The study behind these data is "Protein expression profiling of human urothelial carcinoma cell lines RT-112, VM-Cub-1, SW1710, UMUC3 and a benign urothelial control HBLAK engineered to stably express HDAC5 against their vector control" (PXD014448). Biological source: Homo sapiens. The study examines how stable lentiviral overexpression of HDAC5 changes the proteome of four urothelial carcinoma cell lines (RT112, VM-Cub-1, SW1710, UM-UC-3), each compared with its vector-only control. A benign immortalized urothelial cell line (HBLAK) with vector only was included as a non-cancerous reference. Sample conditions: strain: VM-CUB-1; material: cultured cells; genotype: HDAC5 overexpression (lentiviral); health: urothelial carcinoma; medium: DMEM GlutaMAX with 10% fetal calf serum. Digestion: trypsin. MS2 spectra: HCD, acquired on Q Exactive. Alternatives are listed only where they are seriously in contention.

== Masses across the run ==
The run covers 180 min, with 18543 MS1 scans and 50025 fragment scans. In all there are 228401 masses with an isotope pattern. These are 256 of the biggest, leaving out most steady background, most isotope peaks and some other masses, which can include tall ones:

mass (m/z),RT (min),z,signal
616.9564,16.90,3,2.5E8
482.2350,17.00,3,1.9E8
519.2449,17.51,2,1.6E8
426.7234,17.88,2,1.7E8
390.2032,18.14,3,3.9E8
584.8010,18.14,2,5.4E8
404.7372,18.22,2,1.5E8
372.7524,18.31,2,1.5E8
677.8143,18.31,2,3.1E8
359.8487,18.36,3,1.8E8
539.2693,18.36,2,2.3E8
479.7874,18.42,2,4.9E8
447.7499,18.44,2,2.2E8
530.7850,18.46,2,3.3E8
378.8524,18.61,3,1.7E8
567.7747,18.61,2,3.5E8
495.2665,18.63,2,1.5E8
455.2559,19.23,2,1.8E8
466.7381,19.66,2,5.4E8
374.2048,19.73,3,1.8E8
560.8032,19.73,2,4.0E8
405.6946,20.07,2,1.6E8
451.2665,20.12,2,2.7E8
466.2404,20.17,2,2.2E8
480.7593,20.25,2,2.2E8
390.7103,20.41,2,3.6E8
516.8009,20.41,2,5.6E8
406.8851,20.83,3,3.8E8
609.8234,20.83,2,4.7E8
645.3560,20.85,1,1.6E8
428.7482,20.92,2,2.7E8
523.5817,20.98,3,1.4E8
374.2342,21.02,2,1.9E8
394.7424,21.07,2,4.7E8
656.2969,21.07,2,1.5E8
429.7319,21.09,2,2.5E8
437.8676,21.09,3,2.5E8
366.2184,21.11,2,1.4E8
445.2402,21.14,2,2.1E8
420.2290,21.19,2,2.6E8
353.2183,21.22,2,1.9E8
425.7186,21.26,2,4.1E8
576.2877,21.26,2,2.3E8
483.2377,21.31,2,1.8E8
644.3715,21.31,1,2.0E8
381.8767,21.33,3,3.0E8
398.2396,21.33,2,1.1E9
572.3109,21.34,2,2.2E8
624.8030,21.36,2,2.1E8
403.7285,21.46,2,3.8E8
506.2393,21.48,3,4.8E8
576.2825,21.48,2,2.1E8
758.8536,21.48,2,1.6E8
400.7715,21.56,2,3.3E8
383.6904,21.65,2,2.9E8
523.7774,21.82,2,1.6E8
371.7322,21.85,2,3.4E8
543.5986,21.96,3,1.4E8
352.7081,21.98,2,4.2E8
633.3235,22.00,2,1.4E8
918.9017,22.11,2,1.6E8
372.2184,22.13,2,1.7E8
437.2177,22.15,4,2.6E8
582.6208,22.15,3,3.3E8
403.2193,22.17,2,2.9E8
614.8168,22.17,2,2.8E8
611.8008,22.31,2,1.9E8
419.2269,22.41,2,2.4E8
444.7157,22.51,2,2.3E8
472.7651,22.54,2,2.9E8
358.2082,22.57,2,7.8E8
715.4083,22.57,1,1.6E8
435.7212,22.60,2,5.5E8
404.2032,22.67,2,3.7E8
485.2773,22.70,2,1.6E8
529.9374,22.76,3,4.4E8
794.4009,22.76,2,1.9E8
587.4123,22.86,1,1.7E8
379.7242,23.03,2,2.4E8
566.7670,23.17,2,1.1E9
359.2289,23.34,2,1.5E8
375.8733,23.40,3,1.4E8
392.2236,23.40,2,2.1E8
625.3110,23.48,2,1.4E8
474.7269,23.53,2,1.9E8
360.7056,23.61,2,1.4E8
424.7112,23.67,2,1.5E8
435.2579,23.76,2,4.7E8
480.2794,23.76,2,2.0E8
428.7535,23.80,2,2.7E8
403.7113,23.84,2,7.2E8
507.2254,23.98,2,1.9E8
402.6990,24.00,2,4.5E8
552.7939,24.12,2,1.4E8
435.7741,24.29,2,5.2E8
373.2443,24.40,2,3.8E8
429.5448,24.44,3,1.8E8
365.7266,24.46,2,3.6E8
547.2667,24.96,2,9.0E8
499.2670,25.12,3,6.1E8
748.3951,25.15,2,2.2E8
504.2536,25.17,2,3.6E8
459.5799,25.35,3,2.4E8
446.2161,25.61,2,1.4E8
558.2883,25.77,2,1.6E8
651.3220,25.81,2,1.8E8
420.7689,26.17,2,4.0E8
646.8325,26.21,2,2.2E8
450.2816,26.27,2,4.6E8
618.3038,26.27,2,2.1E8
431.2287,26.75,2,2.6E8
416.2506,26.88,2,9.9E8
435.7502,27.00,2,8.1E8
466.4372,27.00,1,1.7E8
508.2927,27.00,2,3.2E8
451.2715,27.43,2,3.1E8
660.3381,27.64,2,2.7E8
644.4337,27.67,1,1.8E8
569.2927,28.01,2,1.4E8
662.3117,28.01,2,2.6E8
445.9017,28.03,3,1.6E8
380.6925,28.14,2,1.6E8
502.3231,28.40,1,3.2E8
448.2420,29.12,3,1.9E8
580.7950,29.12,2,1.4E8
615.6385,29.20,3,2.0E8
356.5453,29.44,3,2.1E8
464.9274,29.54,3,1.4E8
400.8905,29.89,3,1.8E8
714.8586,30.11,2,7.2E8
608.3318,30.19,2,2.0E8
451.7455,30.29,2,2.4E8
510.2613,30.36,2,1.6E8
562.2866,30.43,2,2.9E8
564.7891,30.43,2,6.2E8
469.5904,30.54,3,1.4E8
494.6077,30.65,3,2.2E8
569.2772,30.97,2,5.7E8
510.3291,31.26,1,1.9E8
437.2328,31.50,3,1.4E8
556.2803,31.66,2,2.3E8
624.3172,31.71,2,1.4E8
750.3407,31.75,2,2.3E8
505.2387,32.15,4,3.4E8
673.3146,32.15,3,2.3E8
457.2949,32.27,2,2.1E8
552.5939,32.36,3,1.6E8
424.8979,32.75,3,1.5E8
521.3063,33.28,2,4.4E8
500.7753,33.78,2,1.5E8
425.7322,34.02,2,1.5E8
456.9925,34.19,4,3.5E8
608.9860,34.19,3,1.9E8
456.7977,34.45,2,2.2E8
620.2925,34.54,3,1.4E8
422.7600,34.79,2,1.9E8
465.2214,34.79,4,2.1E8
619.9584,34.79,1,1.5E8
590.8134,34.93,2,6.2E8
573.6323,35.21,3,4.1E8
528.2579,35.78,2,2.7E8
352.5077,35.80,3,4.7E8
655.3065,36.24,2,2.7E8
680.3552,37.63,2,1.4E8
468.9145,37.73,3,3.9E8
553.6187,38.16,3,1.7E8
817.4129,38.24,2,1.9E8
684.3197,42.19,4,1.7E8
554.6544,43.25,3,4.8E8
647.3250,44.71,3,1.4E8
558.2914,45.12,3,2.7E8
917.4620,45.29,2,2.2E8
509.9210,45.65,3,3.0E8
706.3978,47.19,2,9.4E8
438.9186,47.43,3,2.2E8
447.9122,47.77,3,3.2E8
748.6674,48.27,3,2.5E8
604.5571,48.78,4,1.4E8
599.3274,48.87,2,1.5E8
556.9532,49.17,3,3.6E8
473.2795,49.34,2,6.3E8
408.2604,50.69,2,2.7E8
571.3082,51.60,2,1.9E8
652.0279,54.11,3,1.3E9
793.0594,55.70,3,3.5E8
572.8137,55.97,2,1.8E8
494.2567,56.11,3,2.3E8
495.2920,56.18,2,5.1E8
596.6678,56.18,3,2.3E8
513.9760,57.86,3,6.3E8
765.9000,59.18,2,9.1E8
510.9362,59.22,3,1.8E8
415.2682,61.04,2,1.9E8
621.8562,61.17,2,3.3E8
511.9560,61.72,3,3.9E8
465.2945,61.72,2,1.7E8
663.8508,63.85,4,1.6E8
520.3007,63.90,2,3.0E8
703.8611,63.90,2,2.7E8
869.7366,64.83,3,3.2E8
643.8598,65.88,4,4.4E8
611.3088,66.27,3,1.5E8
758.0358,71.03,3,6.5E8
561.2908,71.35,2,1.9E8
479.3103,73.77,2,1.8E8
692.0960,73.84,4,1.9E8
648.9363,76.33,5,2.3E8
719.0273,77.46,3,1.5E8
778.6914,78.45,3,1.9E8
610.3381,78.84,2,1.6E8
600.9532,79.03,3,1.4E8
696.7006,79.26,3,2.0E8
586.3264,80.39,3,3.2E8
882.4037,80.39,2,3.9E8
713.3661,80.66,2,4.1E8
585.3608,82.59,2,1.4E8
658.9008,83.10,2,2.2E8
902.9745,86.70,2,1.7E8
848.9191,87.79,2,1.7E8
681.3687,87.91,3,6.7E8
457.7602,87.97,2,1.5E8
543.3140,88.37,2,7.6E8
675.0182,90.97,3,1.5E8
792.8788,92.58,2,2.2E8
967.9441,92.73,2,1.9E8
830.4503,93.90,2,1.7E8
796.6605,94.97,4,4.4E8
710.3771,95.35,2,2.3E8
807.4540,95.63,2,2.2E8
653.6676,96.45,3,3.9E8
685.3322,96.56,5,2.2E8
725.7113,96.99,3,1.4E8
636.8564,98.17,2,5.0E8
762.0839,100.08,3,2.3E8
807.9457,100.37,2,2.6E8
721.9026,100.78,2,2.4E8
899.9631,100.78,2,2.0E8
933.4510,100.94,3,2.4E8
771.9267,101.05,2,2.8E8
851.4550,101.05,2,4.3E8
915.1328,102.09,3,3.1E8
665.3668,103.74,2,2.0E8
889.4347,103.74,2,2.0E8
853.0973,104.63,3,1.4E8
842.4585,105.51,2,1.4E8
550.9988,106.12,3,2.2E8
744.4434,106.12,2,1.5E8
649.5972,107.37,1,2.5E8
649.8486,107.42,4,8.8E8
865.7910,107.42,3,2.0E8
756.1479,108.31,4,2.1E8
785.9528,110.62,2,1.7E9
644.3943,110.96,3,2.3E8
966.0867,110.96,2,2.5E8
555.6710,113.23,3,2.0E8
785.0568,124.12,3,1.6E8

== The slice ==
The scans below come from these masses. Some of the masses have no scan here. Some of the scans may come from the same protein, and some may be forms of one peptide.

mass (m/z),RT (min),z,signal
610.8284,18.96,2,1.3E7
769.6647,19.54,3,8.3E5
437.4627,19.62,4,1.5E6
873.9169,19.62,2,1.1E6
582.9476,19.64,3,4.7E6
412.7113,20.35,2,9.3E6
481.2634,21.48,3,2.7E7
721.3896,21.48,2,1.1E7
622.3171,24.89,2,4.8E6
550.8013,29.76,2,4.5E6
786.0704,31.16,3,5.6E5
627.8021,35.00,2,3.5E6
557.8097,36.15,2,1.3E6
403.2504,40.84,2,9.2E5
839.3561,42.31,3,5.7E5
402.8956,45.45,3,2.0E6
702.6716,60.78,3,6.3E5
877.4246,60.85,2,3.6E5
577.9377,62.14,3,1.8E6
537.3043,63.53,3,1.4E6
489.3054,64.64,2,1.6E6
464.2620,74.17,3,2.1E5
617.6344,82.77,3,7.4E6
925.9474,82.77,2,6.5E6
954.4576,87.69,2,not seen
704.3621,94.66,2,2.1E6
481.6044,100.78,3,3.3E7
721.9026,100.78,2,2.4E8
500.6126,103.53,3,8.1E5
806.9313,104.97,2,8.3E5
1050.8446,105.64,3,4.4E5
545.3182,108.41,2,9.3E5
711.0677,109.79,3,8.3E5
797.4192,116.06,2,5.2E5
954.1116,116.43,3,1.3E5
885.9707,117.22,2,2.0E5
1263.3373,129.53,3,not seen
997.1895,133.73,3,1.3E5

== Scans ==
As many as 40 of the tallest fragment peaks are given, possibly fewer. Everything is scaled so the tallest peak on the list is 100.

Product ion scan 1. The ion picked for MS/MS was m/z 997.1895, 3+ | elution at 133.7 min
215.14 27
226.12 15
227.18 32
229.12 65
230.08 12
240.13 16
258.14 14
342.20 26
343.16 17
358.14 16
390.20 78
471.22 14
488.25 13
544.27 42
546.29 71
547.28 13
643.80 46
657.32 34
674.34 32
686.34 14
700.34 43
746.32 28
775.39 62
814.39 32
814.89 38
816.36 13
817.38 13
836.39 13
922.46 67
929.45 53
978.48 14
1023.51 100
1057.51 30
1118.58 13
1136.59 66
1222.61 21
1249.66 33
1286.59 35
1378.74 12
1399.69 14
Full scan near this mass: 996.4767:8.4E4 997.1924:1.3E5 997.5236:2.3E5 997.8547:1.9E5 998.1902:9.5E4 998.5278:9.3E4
Hits:
1. LDSDEQKIQNDIIDILLTFTQGVNEK 90%
Source protein: Protein virilizer homolog (VIRMA, Q69YN4)
Peak labels:
390.20: y3
546.29: y5
674.34: y6
775.39: y7
922.46: y8
1023.51: y9
1136.59: y10
1249.66: y11
229.12: b2
816.36: b7
929.45: b8
1057.51: b9
1286.59: b11
643.80: b11++
1399.69: b12
700.34: b12++
814.39: b14++
1222.61: b21++
258.14: y2-H2O
657.32: y6-NH3
1118.58: y10-H2O
215.14: internal-LT
227.18: internal-II
230.08: internal-ND
342.20: internal-DII
343.16: internal-NDI
358.14: internal-QND
471.22: internal-IQND
814.89: b14++ M+1

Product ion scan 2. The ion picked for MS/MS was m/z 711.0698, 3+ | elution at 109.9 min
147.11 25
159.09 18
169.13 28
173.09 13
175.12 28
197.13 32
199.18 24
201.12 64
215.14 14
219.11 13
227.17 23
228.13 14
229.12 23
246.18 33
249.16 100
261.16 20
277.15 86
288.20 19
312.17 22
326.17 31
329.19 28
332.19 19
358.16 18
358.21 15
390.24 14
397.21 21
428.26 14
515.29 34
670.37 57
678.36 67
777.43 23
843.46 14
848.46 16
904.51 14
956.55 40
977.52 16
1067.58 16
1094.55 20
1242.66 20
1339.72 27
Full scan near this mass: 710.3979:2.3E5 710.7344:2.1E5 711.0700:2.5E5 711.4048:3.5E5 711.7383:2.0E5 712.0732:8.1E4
Hits:
1. LYILFAAPPEKDILWDVK 90%
Source protein: Leucine--tRNA ligase, mitochondrial (LARS2, Q15031)
Peak labels:
147.11: y1
246.18: y2
1242.66: y10
1339.72: y11
670.37: y11++
277.15: b2
390.24: b3
249.16: a2
332.19: internal-LFA
159.09: imm. W

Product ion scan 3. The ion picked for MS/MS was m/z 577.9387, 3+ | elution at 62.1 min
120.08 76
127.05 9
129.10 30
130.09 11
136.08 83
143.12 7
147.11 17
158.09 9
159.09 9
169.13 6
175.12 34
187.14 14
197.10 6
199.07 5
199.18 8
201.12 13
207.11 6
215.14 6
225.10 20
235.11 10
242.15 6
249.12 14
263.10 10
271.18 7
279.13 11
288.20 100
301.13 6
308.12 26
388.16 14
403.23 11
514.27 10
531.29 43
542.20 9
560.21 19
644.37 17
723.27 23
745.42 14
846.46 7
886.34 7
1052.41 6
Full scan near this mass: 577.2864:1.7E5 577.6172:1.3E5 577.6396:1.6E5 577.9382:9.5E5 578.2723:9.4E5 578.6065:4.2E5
Hits:
1. (cam)-DYSHYYTTIQDLR 65%
2. DYSH(cam)YYTTIQDLR 5%
The doubt is over which residue is modified.
Source protein: Keratin, type I cytoskeletal 19 (KRT19, P08727) (or a close relative), if the peptide is right
Peak labels for the first candidate:
175.12: y1
288.20: y2
403.23: y3
531.29: y4
644.37: y5
745.42: y6
846.46: y7
560.21: b4
723.27: b5
886.34: b6
158.09: y1-NH3
271.18: y2-NH3
514.27: y4-NH3
542.20: b4-H2O
308.12: a2
187.14: internal-TI-CO
197.10: internal-SH-CO
215.14: internal-TI
225.10: internal-SH
242.15: internal-IQ
301.13: internal-HY
388.16: internal-YSH
136.08: imm. Y

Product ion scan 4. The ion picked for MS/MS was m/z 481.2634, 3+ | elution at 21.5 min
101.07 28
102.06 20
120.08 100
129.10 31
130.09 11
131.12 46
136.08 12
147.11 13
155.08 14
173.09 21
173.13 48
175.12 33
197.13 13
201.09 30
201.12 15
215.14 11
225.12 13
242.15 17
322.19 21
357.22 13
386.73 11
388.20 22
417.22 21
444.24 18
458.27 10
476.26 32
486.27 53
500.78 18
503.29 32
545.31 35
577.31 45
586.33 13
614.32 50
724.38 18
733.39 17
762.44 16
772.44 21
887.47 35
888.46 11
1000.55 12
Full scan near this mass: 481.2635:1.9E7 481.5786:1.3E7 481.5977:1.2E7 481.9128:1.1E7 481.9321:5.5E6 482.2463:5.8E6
Hits:
1. LQAEIDNIKNQR 99%
Source protein: Keratin, type II cytoskeletal 7 (KRT7, P08729) (or a close relative)
Peak labels:
175.12: y1
417.22: y3
545.31: y4
772.44: y6
386.73: y6++
887.47: y7
444.24: y7++
1000.55: y8
500.78: y8++
242.15: b2
225.12: b2-NH3
101.07: imm. Q
102.06: imm. E

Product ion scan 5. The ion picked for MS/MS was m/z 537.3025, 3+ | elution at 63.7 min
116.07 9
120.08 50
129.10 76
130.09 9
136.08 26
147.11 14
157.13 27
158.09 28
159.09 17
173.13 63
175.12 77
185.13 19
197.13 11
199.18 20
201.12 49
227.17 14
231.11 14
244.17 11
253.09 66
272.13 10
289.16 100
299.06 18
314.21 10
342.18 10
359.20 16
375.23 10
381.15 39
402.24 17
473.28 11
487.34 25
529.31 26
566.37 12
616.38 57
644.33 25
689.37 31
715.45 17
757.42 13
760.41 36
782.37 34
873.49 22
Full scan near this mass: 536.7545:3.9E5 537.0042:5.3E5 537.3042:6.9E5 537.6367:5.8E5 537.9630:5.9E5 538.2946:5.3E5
Hits:
1. (pyro)-QEALKNDLVEALKR 90%
Source protein: F-actin-capping protein subunit beta (CAPZB, P47756)
Peak labels:
175.12: y1
487.34: y4
244.17: y4++
616.38: y5
715.45: y6
529.31: y9++
782.37: b7
158.09: y1-NH3

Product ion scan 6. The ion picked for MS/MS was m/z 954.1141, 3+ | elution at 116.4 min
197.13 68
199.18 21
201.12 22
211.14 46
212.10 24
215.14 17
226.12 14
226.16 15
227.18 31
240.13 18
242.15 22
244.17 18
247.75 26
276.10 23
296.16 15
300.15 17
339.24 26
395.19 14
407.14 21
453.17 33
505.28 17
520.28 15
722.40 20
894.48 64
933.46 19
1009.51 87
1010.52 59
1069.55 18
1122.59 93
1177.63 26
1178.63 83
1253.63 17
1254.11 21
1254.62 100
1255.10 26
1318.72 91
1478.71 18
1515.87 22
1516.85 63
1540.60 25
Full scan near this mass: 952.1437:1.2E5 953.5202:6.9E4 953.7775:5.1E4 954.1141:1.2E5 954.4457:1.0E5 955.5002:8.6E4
Hits:
1. M(ox)QMFQLHGDEFC(cam)PVLDATFVMVAR via the M+2 peak 80%
2. MQM(ox)FQLHGDEFC(cam)PVLDATFVMVAR via the M+2 peak 5%
The doubt is over which residue is modified.
Source protein: Acyl-coenzyme A thioesterase 9, mitochondrial (ACOT9, Q9Y305)
Peak labels for the first candidate:
722.40: y6
894.48: y8
1009.51: y9
1122.59: y10
1318.72: y12
276.10: b2
407.14: b3
1540.60: b12
212.10: b2-CH4SO
300.15: internal-LDA

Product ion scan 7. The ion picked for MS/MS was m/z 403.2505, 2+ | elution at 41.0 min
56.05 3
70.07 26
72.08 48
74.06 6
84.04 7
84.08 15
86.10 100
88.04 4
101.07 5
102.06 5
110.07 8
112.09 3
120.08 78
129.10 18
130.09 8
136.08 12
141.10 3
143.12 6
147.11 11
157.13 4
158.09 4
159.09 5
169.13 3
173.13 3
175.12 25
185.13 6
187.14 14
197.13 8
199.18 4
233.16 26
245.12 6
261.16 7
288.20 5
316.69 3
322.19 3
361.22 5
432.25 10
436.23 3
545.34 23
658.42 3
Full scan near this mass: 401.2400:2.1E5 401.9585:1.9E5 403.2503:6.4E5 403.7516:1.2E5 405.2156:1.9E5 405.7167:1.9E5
Hits:
1. FLLAVSR 95%
Source protein: Elongator complex protein 2 (ELP2, Q6IA86) (or a close relative)
Peak labels:
175.12: y1
361.22: y3
432.25: y4
545.34: y5
658.42: y6
261.16: b2
158.09: y1-NH3
245.12: y2-NH3
233.16: a2
157.13: internal-LA-CO
185.13: internal-LA
72.08: imm. V
86.10: imm. L/I
112.09: imm. R-NH3
120.08: imm. F

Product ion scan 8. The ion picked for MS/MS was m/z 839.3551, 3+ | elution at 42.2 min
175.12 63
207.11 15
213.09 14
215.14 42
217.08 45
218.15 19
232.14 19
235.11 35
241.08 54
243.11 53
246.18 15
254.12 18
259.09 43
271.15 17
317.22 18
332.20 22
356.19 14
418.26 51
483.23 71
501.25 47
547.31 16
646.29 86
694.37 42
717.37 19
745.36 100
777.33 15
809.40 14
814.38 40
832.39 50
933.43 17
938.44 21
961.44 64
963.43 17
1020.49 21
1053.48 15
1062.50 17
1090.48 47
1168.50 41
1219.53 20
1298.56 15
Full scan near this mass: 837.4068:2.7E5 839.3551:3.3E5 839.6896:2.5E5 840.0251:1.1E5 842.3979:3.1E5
Hits:
1. NRPDYVSEEEEDDEDFETAVK 99%
Source protein: E3 SUMO-protein ligase RanBP2 (RANBP2, P49792)
Peak labels:
246.18: y2
317.22: y3
418.26: y4
547.31: y5
694.37: y6
809.40: y7
938.44: y8
1053.48: y9
1168.50: y10
271.15: b2
483.23: b4
646.29: b5
745.36: b6
832.39: b7
961.44: b8
1090.48: b9
1219.53: b10
254.12: b2-NH3
814.38: b7-H2O
717.37: a6
213.09: internal-PD
217.08: internal-SE
241.08: internal-EE-H2O
259.09: internal-EE

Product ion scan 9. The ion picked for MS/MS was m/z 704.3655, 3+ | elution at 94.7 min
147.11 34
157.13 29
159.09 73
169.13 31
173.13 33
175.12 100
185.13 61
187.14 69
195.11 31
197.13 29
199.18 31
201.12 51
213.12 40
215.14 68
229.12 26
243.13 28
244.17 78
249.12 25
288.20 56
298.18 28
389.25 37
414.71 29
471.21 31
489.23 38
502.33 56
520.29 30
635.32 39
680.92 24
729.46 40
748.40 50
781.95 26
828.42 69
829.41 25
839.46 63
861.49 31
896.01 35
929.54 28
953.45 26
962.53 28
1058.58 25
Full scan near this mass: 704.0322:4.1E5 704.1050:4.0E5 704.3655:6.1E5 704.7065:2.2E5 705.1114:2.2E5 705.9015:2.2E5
Hits:
1. WFHPN(deam)ITGVEAENLLLTR 45%
2. WFHPNITGVEAENLLLTR via the M+1 peak 20%
Source protein: Tyrosine-protein phosphatase non-receptor type 11 (PTPN11, Q06124), if the peptide is right
Peak labels for the first candidate:
175.12: y1
389.25: y3
502.33: y4
729.46: y6
929.54: y8
1058.58: y9
471.21: b3
159.09: imm. W

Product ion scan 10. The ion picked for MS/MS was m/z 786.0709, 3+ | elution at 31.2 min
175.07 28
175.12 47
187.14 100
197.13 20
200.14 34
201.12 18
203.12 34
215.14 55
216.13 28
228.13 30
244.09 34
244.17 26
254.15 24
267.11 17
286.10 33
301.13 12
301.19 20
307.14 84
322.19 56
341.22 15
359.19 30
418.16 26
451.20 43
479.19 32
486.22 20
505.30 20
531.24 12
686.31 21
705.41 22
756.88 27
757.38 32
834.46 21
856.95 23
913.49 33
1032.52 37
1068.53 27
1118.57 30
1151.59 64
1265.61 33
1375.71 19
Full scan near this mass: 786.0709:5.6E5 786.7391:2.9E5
Hits:
1. SSENILTVHEQANVESLKETK 90%
Source protein: Deoxynucleotidyltransferase terminal-interacting protein 2 (DNTTIP2, Q5QJE6)
Peak labels:
505.30: y4
705.41: y6
834.46: y7
1375.71: y12
756.88: y13++
856.95: y15++
913.49: y16++
175.07: b2
418.16: b4
531.24: b5
359.19: y3-H2O
286.10: b3-H2O
341.22: internal-NIL
757.38: y13++ M+1

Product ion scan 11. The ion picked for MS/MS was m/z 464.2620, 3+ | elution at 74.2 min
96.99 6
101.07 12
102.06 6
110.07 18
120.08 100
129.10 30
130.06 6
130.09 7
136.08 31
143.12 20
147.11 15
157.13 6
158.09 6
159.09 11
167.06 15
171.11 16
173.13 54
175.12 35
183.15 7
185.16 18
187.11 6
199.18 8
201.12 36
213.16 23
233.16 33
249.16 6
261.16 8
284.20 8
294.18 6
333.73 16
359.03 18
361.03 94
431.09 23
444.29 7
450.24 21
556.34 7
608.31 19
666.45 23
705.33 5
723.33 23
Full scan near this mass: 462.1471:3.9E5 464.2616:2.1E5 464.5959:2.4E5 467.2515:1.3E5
Hits:
1. TVIVAALDGTFQR 90%
Source protein: Thymidine kinase, cytosolic (TK1, P04183)
Peak labels:
175.12: y1
450.24: y3
608.31: y5
723.33: y6
201.12: b2
158.09: y1-NH3
705.33: y6-H2O
173.13: a2
284.20: internal-IVA
101.07: imm. Q
120.08: imm. F

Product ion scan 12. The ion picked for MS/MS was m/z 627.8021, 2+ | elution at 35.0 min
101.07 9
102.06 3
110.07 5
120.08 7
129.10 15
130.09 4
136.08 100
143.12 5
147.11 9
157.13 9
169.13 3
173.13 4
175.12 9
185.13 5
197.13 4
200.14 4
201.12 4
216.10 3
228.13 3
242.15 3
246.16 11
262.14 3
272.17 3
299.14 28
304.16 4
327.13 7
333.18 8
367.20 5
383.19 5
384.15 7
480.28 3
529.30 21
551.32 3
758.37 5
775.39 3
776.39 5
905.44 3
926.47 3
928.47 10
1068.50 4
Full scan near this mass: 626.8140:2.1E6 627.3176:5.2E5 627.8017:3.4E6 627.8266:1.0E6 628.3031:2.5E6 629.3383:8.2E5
Hits:
1. YYGINDPVADK 99%
Source protein: Pre-mRNA-splicing factor RBM22 (RBM22, Q9NW64)
Peak labels:
147.11: y1
262.14: y2
333.18: y3
529.30: y5
758.37: y7
928.47: y9
327.13: b2
384.15: b3
129.10: y1-H2O
130.09: y1-NH3
299.14: a2
169.13: internal-PV-CO
197.13: internal-PV
200.14: internal-IN-CO
228.13: internal-IN
383.19: internal-DPVA
136.08: imm. Y

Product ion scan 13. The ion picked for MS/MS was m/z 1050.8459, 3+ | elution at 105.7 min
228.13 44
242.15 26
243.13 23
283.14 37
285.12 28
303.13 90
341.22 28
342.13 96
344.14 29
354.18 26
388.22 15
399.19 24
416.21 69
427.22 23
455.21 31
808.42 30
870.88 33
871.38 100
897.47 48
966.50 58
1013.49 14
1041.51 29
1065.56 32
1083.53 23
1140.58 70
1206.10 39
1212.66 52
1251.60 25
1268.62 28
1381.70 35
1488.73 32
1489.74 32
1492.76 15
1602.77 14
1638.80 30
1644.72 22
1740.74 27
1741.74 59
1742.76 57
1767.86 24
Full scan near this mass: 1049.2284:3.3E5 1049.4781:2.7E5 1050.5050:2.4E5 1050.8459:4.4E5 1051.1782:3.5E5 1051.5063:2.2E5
Hits:
1. DDIYTLQINPDSAVNPEHLSYFHFVGR via the M+3 peak 45%
Source protein: E3 ubiquitin-protein ligase SMURF2 (SMURF2, Q9HAU4), if the peptide is right
Peak labels:
1488.73: y12
1602.77: y13
344.14: b3
1489.74: y12 M+1

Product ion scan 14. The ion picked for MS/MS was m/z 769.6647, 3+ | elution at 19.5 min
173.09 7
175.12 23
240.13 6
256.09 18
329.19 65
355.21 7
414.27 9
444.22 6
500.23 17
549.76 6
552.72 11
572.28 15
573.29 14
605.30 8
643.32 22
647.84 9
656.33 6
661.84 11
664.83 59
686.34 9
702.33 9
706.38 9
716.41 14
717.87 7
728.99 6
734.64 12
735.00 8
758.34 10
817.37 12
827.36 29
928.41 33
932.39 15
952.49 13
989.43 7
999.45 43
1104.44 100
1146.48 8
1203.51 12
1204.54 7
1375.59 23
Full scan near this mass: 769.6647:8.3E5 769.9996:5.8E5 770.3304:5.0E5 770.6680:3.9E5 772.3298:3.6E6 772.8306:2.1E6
Hits: not identified

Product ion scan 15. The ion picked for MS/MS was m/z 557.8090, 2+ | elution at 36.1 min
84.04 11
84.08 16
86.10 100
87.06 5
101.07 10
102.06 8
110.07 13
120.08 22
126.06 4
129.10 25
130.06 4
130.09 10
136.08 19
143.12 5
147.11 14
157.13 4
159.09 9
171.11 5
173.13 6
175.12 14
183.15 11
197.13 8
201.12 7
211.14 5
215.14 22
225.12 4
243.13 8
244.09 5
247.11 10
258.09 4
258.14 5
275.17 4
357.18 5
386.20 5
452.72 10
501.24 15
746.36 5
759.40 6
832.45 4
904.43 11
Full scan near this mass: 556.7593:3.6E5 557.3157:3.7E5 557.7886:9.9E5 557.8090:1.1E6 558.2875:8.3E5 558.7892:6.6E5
Hits:
1. ELLDQLQQK 99%
Source protein: Dimethyladenosine transferase 2, mitochondrial (TFB2M, Q9H5Q4)
Peak labels:
147.11: y1
275.17: y2
759.40: y6
243.13: b2
129.10: y1-H2O
130.09: y1-NH3
258.14: y2-NH3
386.20: y3-NH3
225.12: b2-H2O
102.06: a1
215.14: a2
244.09: internal-DQ
357.18: internal-LDQ
84.04: imm. E-H2O
84.08: imm. K-NH3
86.10: imm. L/I
101.07: imm. Q

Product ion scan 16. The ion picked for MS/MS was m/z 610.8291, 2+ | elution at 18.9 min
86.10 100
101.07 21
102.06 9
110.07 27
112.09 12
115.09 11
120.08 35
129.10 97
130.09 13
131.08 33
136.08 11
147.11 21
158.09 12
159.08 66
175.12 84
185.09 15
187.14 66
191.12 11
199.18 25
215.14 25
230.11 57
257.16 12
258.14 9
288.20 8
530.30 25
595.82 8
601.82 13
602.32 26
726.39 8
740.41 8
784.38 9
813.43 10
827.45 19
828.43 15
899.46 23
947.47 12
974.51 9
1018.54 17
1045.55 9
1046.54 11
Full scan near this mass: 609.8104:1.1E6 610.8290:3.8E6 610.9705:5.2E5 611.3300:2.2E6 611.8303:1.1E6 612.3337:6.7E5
Hits:
1. SAAFSGR(me)GAQVR 40%
Source protein: Keratin, type II cytoskeletal 7 (KRT7, P08729) (or a close relative), if the peptide is right
Peak labels:
175.12: y1
530.30: y5
159.08: b2
230.11: b3
947.47: b10
1046.54: b11
158.09: y1-NH3
257.16: y2-NH3
740.41: y7-NH3
827.45: y8-NH3
974.51: y9-NH3
1045.55: y10-NH3
131.08: a2
1018.54: a11
601.82: precursor-H2O++
602.32: precursor-NH3++
101.07: imm. Q
112.09: imm. R-NH3
120.08: imm. F

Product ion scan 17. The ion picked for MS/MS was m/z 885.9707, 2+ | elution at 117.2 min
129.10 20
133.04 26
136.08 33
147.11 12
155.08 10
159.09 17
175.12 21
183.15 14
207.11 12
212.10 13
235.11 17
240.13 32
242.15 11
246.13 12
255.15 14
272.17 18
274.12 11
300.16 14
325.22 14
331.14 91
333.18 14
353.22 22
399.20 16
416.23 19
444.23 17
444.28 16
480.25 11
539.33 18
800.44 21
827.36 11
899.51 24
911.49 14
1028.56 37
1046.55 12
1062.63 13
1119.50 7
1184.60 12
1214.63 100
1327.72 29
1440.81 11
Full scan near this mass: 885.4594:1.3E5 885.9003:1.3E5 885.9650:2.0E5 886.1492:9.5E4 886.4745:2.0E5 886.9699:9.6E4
Hits:
1. LGC(cam)LIWEVFNGPLPR 99%
Source protein: N-terminal kinase-like protein (SCYL1, Q96KG9)
Peak labels:
175.12: y1
272.17: y2
539.33: y5
800.44: y7
899.51: y8
1028.56: y9
1214.63: y10
1327.72: y11
1440.81: y12
331.14: b3
444.23: b4
255.15: y2-NH3
416.23: a4
155.08: internal-GP
246.13: internal-C(cam)L-CO
274.12: internal-C(cam)L
133.04: imm. C(cam)
159.09: imm. W

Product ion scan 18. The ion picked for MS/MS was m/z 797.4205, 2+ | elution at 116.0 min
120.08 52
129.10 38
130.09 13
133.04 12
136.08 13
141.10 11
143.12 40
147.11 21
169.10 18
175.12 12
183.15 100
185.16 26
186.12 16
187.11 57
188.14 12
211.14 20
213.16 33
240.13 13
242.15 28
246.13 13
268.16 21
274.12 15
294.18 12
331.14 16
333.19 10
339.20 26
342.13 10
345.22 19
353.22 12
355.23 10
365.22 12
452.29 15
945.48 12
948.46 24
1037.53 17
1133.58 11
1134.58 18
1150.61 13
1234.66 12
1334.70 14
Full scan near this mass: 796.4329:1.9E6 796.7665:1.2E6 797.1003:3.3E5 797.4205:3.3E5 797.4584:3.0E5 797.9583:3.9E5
Hits:
1. (cam)-LC(cam)LISTFLEDGIR 70%
Source protein: Surfeit locus protein 4 (SURF4, O15260), if the peptide is right
Peak labels:
175.12: y1
345.22: y3
1037.53: y9
1150.61: y10
331.14: b2
1134.58: b9
1133.58: y10-NH3
143.12: a1
120.08: imm. F
133.04: imm. C(cam)

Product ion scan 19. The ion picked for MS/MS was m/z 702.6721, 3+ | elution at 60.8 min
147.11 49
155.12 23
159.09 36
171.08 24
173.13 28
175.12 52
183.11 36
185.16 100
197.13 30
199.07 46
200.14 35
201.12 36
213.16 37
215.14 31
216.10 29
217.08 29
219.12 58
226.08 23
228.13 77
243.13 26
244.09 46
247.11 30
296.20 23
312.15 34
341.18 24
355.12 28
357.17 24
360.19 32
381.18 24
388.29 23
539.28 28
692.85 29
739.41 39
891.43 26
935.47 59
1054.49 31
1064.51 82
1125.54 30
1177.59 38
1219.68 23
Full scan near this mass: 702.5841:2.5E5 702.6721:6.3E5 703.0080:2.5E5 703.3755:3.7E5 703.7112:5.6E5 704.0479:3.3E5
Hits:
1. ESLNLEDQIESDESELKK 90%
Source protein: Kinetochore protein Nuf2 (NUF2, Q9BZD4)
Peak labels:
147.11: y1
388.29: y3
935.47: y8
1064.51: y9
1177.59: y10
217.08: b2
199.07: b2-H2O
312.15: b3-H2O
539.28: b5-H2O
357.17: internal-NLE

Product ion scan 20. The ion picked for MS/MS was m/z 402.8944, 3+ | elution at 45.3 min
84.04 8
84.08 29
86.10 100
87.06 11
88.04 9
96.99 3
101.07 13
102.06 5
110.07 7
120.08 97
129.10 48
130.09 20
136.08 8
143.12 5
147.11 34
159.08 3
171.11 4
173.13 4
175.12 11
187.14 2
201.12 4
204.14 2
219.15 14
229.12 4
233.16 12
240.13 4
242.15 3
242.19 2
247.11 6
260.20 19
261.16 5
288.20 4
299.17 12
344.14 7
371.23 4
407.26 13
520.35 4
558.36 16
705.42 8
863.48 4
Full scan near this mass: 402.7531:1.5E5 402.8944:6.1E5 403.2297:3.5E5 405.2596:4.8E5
Hits:
1. NTKLDDLFLK 99%
Source protein: Leucine-rich PPR motif-containing protein, mitochondrial (LRPPRC, P42704)
Peak labels:
147.11: y1
260.20: y2
407.26: y3
204.14: y3++
520.35: y4
863.48: y7
129.10: y1-H2O
130.09: y1-NH3
242.19: y2-H2O
87.06: a1
201.12: internal-LD-CO
229.12: internal-LD
233.16: internal-LF-CO
261.16: internal-LF
344.14: internal-LDD
84.08: imm. K-NH3
86.10: imm. L/I
88.04: imm. D
120.08: imm. F

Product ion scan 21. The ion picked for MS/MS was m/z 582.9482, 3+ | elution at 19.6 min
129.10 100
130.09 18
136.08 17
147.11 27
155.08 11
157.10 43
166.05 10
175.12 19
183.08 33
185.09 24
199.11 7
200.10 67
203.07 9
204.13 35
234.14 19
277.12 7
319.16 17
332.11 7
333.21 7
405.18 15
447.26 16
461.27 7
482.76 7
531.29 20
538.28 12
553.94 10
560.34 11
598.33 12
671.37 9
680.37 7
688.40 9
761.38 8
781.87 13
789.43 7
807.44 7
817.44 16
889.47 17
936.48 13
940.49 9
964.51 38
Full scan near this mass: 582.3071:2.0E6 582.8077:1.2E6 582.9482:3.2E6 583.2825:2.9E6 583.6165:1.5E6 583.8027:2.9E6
Hits:
1. SPSDEYKDNLHQVSK 99%
Source protein: mRNA turnover protein 4 homolog (MRTO4, Q9UKD2)
Peak labels:
147.11: y1
234.14: y2
333.21: y3
461.27: y4
598.33: y5
940.49: y8
781.87: y13++
553.94: y14+++
185.09: b2
129.10: y1-H2O
130.09: y1-NH3
157.10: a2
332.11: internal-SDE
136.08: imm. Y

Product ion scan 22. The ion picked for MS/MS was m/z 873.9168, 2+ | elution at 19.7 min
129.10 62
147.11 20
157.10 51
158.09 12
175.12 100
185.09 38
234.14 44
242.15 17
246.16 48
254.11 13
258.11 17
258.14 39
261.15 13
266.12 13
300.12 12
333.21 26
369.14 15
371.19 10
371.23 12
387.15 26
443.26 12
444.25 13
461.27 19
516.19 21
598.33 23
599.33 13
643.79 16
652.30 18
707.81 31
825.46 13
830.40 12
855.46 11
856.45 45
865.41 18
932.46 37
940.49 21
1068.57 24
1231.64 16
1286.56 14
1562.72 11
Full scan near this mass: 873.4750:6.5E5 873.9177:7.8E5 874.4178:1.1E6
The same neutral mass as scan 21, at another charge and at about the same time. The peaks in common include scan 21's b2, y1, y2, y3, y4, y5 and y8.
Hits:
1. SPSDEYKDNLHQVSK 99%
Source protein: mRNA turnover protein 4 homolog (MRTO4, Q9UKD2)
Peak labels:
147.11: y1
234.14: y2
333.21: y3
461.27: y4
598.33: y5
825.46: y7
940.49: y8
1068.57: y9
1231.64: y10
1562.72: y13
830.40: y14++
185.09: b2
387.15: b4
516.19: b5
1286.56: b11
643.79: b11++
707.81: b12++
129.10: y1-H2O
443.26: y4-H2O
444.25: y4-NH3
254.11: b3-H2O
369.14: b4-H2O
157.10: a2
865.41: precursor-NH3++
266.12: internal-HQ
300.12: internal-PSD

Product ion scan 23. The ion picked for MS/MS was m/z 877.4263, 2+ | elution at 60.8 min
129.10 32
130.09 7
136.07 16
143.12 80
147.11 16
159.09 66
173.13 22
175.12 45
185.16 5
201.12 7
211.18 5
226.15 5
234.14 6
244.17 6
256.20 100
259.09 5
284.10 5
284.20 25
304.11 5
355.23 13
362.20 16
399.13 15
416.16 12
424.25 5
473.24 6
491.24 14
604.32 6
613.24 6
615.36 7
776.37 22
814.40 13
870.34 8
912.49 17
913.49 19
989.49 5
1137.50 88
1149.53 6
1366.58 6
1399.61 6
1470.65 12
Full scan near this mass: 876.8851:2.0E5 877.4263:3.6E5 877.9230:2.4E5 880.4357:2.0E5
Hits:
1. (cam)-LIASYC(cam)NVGDIEGASK 70%
Source protein: Leucine-rich PPR motif-containing protein, mitochondrial (LRPPRC, P42704), if the peptide is right
Peak labels:
147.11: y1
234.14: y2
362.20: y4
491.24: y5
604.32: y6
776.37: y8
989.49: y10
1149.53: y11
1399.61: y13
1470.65: y14
284.20: b2
355.23: b3
129.10: y1-H2O
130.09: y1-NH3
473.24: y5-H2O
424.25: b4-H2O
143.12: a1
256.20: a2
136.07: imm. Y

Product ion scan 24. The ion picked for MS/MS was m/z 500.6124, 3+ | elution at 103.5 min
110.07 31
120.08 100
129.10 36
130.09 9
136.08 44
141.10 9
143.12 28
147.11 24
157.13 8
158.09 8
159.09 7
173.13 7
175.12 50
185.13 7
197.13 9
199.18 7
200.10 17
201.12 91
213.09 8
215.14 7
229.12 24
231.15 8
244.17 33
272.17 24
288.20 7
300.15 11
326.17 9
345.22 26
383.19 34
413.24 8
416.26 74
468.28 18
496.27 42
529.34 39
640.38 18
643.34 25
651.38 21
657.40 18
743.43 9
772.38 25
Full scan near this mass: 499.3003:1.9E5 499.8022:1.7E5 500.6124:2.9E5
Hits:
1. (cam)-LPDIFEAQIAGLR 75%
Source protein: Keratin, type II cytoskeletal 7 (KRT7, P08729) (or a close relative), if the peptide is right
Peak labels:
175.12: y1
288.20: y2
345.22: y3
416.26: y4
529.34: y5
657.40: y6
383.19: b3
496.27: b4
643.34: b5
772.38: b6
158.09: y1-NH3
640.38: y6-NH3
143.12: a1
468.28: a4
157.13: internal-IA-CO
185.13: internal-IA
200.10: internal-AQ
201.12: internal-DI-CO
213.09: internal-PD
229.12: internal-DI
326.17: internal-PDI
120.08: imm. F

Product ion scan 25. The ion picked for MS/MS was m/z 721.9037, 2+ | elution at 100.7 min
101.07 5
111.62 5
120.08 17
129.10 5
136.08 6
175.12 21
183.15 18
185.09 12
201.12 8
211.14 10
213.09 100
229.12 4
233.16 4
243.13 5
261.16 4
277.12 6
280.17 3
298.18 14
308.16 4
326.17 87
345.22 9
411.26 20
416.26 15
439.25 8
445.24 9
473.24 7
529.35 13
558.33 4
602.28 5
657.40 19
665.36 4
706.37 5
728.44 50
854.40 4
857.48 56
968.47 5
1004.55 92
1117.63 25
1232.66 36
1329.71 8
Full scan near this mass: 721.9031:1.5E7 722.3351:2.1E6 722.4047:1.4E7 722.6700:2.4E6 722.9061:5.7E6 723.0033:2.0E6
Hits:
1. LPDIFEAQIAGLR 99%
Source protein: Keratin, type II cytoskeletal 7 (KRT7, P08729) (or a close relative)
Peak labels:
175.12: y1
345.22: y3
416.26: y4
529.35: y5
657.40: y6
728.44: y7
857.48: y8
1004.55: y9
1117.63: y10
1232.66: y11
1329.71: y12
665.36: y12++
211.14: b2
326.17: b3
439.25: b4
308.16: b3-H2O
183.15: a2
298.18: a3
411.26: a4
185.09: internal-PD-CO
201.12: internal-DI-CO
213.09: internal-PD
229.12: internal-DI
233.16: internal-IF-CO
261.16: internal-IF
277.12: internal-FE
473.24: internal-PDIF
602.28: internal-PDIFE
101.07: imm. Q
120.08: imm. F

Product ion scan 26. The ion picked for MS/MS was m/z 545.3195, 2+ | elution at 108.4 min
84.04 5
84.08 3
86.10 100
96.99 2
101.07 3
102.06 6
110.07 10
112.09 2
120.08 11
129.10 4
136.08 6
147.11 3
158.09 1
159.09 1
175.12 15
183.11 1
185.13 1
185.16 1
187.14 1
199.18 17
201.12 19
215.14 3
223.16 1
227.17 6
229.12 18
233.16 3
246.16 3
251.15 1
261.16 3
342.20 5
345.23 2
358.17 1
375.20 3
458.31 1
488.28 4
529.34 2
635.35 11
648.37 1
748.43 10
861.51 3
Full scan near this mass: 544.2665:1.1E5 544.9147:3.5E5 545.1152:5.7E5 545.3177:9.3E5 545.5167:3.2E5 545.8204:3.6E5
Hits:
1. DLLLFLAER 99%
Source protein: Coiled-coil domain-containing protein 22 (CCDC22, O60826)
Peak labels:
175.12: y1
375.20: y3
488.28: y4
635.35: y5
748.43: y6
229.12: b2
342.20: b3
158.09: y1-NH3
201.12: a2
185.13: internal-LA
199.18: internal-LL-CO
227.17: internal-LL
233.16: internal-LF-CO
261.16: internal-LF
84.04: imm. E-H2O
86.10: imm. L/I
102.06: imm. E
112.09: imm. R-NH3
120.08: imm. F

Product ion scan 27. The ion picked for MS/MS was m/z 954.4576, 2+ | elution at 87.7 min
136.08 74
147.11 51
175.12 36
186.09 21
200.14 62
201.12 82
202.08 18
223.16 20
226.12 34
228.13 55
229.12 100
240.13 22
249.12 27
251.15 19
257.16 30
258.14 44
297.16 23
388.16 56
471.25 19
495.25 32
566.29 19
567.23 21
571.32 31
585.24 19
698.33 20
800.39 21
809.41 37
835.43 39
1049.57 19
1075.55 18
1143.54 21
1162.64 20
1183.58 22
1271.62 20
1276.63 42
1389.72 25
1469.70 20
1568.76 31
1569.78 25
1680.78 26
Hits:
1. (cam)-AVC(cam)MLSNTTAVAEAWAR 40%
Source protein: Tubulin alpha-1C chain (TUBA1C, Q9BQE3), if the peptide is right
Peak labels:
175.12: y1
1075.55: y10
1276.63: y12
1389.72: y13
1680.78: y15
228.13: b2
388.16: b3
200.14: a2

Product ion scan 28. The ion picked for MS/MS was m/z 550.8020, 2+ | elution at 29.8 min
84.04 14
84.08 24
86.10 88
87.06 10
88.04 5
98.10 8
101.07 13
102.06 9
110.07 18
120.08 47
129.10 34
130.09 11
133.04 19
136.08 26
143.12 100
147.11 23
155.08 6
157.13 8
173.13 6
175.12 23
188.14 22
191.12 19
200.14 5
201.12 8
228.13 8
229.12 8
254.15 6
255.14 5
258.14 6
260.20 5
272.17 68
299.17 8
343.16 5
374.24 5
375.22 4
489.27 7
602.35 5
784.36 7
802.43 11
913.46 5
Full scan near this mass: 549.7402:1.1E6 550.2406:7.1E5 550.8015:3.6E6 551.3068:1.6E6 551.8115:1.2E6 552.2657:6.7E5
Hits:
1. (cam)-LQAEIDNIK 75%
Source protein: Keratin, type II cytoskeletal 7 (KRT7, P08729) (or a close relative), if the peptide is right
Peak labels:
147.11: y1
260.20: y2
374.24: y3
489.27: y4
602.35: y5
802.43: y7
299.17: b2
129.10: y1-H2O
130.09: y1-NH3
913.46: y8-NH3
143.12: a1
343.16: internal-IDN
84.04: imm. E-H2O
84.08: imm. K-NH3
86.10: imm. L/I
87.06: imm. N
88.04: imm. D
101.07: imm. Q
102.06: imm. E

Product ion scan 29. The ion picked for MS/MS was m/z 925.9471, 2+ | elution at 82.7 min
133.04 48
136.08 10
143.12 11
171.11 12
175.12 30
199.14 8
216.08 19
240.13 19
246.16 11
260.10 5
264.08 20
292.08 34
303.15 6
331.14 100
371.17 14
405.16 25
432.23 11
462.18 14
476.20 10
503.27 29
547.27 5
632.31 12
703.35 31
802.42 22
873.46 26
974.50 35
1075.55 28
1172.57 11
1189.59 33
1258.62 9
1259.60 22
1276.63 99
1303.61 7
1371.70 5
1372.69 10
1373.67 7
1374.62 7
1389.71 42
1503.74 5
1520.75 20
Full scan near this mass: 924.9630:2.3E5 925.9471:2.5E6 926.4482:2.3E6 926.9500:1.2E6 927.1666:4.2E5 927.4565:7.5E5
Hits:
1. AVC(cam)MLSNTTAVAEAWAR 99%
Source protein: Tubulin alpha-1C chain (TUBA1C, Q9BQE3)
Peak labels:
175.12: y1
246.16: y2
432.23: y3
503.27: y4
632.31: y5
703.35: y6
802.42: y7
873.46: y8
974.50: y9
1075.55: y10
1189.59: y11
1276.63: y12
1389.71: y13
1520.75: y14
171.11: b2
331.14: b3
462.18: b4
1172.57: y11-NH3
1258.62: y12-H2O
1259.60: y12-NH3
1371.70: y13-H2O
1372.69: y13-NH3
1503.74: y14-NH3
143.12: a2
260.10: internal-VC(cam)
264.08: internal-C(cam)M-CO
292.08: internal-C(cam)M
405.16: internal-C(cam)ML
133.04: imm. C(cam)

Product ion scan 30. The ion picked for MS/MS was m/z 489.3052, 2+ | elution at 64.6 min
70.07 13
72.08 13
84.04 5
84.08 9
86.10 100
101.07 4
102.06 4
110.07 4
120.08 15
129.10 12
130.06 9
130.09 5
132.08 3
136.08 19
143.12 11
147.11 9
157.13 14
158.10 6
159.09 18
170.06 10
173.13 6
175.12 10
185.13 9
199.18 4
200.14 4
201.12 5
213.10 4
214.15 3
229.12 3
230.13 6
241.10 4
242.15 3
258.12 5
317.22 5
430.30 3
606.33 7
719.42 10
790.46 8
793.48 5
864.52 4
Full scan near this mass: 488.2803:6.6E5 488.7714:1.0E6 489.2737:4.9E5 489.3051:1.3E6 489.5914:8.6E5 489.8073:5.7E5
Hits:
1. IAYSLLGLK 99%
Source protein: Ephrin type-A receptor 2 (EPHA2, P29317)
Peak labels:
147.11: y1
317.22: y3
430.30: y4
793.48: y7
864.52: y8
185.13: b2
129.10: y1-H2O
130.09: y1-NH3
157.13: a2
173.13: internal-SL-CO
201.12: internal-SL
84.08: imm. K-NH3
86.10: imm. L/I
136.08: imm. Y

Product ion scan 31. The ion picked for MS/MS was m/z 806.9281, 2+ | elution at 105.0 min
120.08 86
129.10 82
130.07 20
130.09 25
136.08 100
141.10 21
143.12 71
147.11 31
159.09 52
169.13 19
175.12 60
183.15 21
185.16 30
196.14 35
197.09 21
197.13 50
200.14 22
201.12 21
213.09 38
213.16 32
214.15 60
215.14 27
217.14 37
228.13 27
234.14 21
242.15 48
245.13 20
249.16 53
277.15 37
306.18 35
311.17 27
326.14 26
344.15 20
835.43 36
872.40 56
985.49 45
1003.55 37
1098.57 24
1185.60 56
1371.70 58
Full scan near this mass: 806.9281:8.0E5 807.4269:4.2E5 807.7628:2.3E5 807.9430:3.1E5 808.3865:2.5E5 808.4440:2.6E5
Hits:
1. QLSVSLLC(cam)YNFLR 98%
Source protein: U3 small nucleolar RNA-associated protein 6 homolog (UTP6, Q9NYH9)
Peak labels:
175.12: y1
872.40: y6
985.49: y7
1098.57: y8
1185.60: y9
1371.70: y11
242.15: b2
311.17: b3-H2O
214.15: a2
120.08: imm. F
136.08: imm. Y

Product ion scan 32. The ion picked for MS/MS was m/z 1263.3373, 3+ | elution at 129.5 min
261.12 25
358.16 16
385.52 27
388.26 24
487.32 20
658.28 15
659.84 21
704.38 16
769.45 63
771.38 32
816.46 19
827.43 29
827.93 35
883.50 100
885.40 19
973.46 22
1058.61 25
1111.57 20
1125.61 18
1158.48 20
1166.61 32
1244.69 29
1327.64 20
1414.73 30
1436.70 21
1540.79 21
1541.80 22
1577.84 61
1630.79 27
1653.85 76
Hits:
1. RLVEGTINPGETC(cam)LIIEDVVTSGSSVLETVEVLQK via the M+3 peak 90%
Source protein: Uridine 5'-monophosphate synthase (UMPS, P11172)
Peak labels:
388.26: y3
487.32: y4
1058.61: y9
1244.69: y11
769.45: b7
883.50: b8
1166.61: b11
1540.79: b14
1653.85: b15
827.43: b15++
358.16: internal-IED
658.28: internal-PGETC(cam)L
827.93: b15++ M+1
1541.80: b14 M+1

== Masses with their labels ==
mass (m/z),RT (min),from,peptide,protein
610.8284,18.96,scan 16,SAAFSGR(me)GAQVR (only a guess),"KRT7 (or a close relative), if the peptide is right"
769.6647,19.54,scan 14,no label,-
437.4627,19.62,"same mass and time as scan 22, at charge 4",SPSDEYKDNLHQVSK,MRTO4
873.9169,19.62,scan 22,SPSDEYKDNLHQVSK,MRTO4
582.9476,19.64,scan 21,SPSDEYKDNLHQVSK,MRTO4
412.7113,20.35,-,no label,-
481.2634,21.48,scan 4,LQAEIDNIKNQR,KRT7 (or a close relative)
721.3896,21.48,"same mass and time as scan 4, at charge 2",LQAEIDNIKNQR,KRT7 (or a close relative)
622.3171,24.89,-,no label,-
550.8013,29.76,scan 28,(cam)-LQAEIDNIK (uncertain),"KRT7 (or a close relative), if the peptide is right"
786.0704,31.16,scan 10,SSENILTVHEQANVESLKETK,DNTTIP2
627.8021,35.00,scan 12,YYGINDPVADK,RBM22
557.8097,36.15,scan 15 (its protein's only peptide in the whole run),ELLDQLQQK,TFB2M (rests on one peptide)
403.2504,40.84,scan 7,FLLAVSR,ELP2 (or a close relative)
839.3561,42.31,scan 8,NRPDYVSEEEEDDEDFETAVK,RANBP2
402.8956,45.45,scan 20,NTKLDDLFLK,LRPPRC
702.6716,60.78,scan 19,ESLNLEDQIESDESELKK,NUF2
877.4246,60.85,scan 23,(cam)-LIASYC(cam)NVGDIEGASK (uncertain),"LRPPRC, if the peptide is right"
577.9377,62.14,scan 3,(cam)-DYSHYYTTIQDLR (uncertain),"KRT19 (or a close relative), if the peptide is right"
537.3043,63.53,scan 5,(pyro)-QEALKNDLVEALKR,CAPZB
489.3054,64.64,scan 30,IAYSLLGLK,EPHA2
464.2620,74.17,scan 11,TVIVAALDGTFQR,TK1
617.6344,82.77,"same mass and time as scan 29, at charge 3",AVC(cam)MLSNTTAVAEAWAR,TUBA1C
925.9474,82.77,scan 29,AVC(cam)MLSNTTAVAEAWAR,TUBA1C
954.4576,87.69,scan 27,(cam)-AVC(cam)MLSNTTAVAEAWAR (only a guess),"TUBA1C, if the peptide is right"
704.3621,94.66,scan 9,WFHPN(deam)ITGVEAENLLLTR (only a guess),"PTPN11, if the peptide is right"
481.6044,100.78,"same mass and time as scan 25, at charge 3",LPDIFEAQIAGLR,KRT7 (or a close relative)
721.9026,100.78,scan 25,LPDIFEAQIAGLR,KRT7 (or a close relative)
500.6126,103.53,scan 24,(cam)-LPDIFEAQIAGLR (uncertain),"KRT7 (or a close relative), if the peptide is right"
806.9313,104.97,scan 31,QLSVSLLC(cam)YNFLR,UTP6
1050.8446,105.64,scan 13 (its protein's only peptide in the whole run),DDIYTLQINPDSAVNPEHLSYFHFVGR via the M+3 peak (only a guess),"SMURF2, if the peptide is right (rests on one peptide)"
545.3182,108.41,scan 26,DLLLFLAER,CCDC22
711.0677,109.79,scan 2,LYILFAAPPEKDILWDVK,LARS2
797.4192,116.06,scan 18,(cam)-LC(cam)LISTFLEDGIR (uncertain),"SURF4, if the peptide is right"
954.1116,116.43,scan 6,M(ox)QMFQLHGDEFC(cam)PVLDATFVMVAR via the M+2 peak (site uncertain),ACOT9
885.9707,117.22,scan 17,LGC(cam)LIWEVFNGPLPR,SCYL1
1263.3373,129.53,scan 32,RLVEGTINPGETC(cam)LIIEDVVTSGSSVLETVEVLQK via the M+3 peak,UMPS
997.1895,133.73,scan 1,LDSDEQKIQNDIIDILLTFTQGVNEK,VIRMA

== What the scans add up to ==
- Scans 4 and 25: 2 peptides of Keratin, type II cytoskeletal 7 (KRT7, P08729). These scans cover residues 137-149 and 318-329 of its 469 residues. Scans 16, 24 and 28 may belong here too.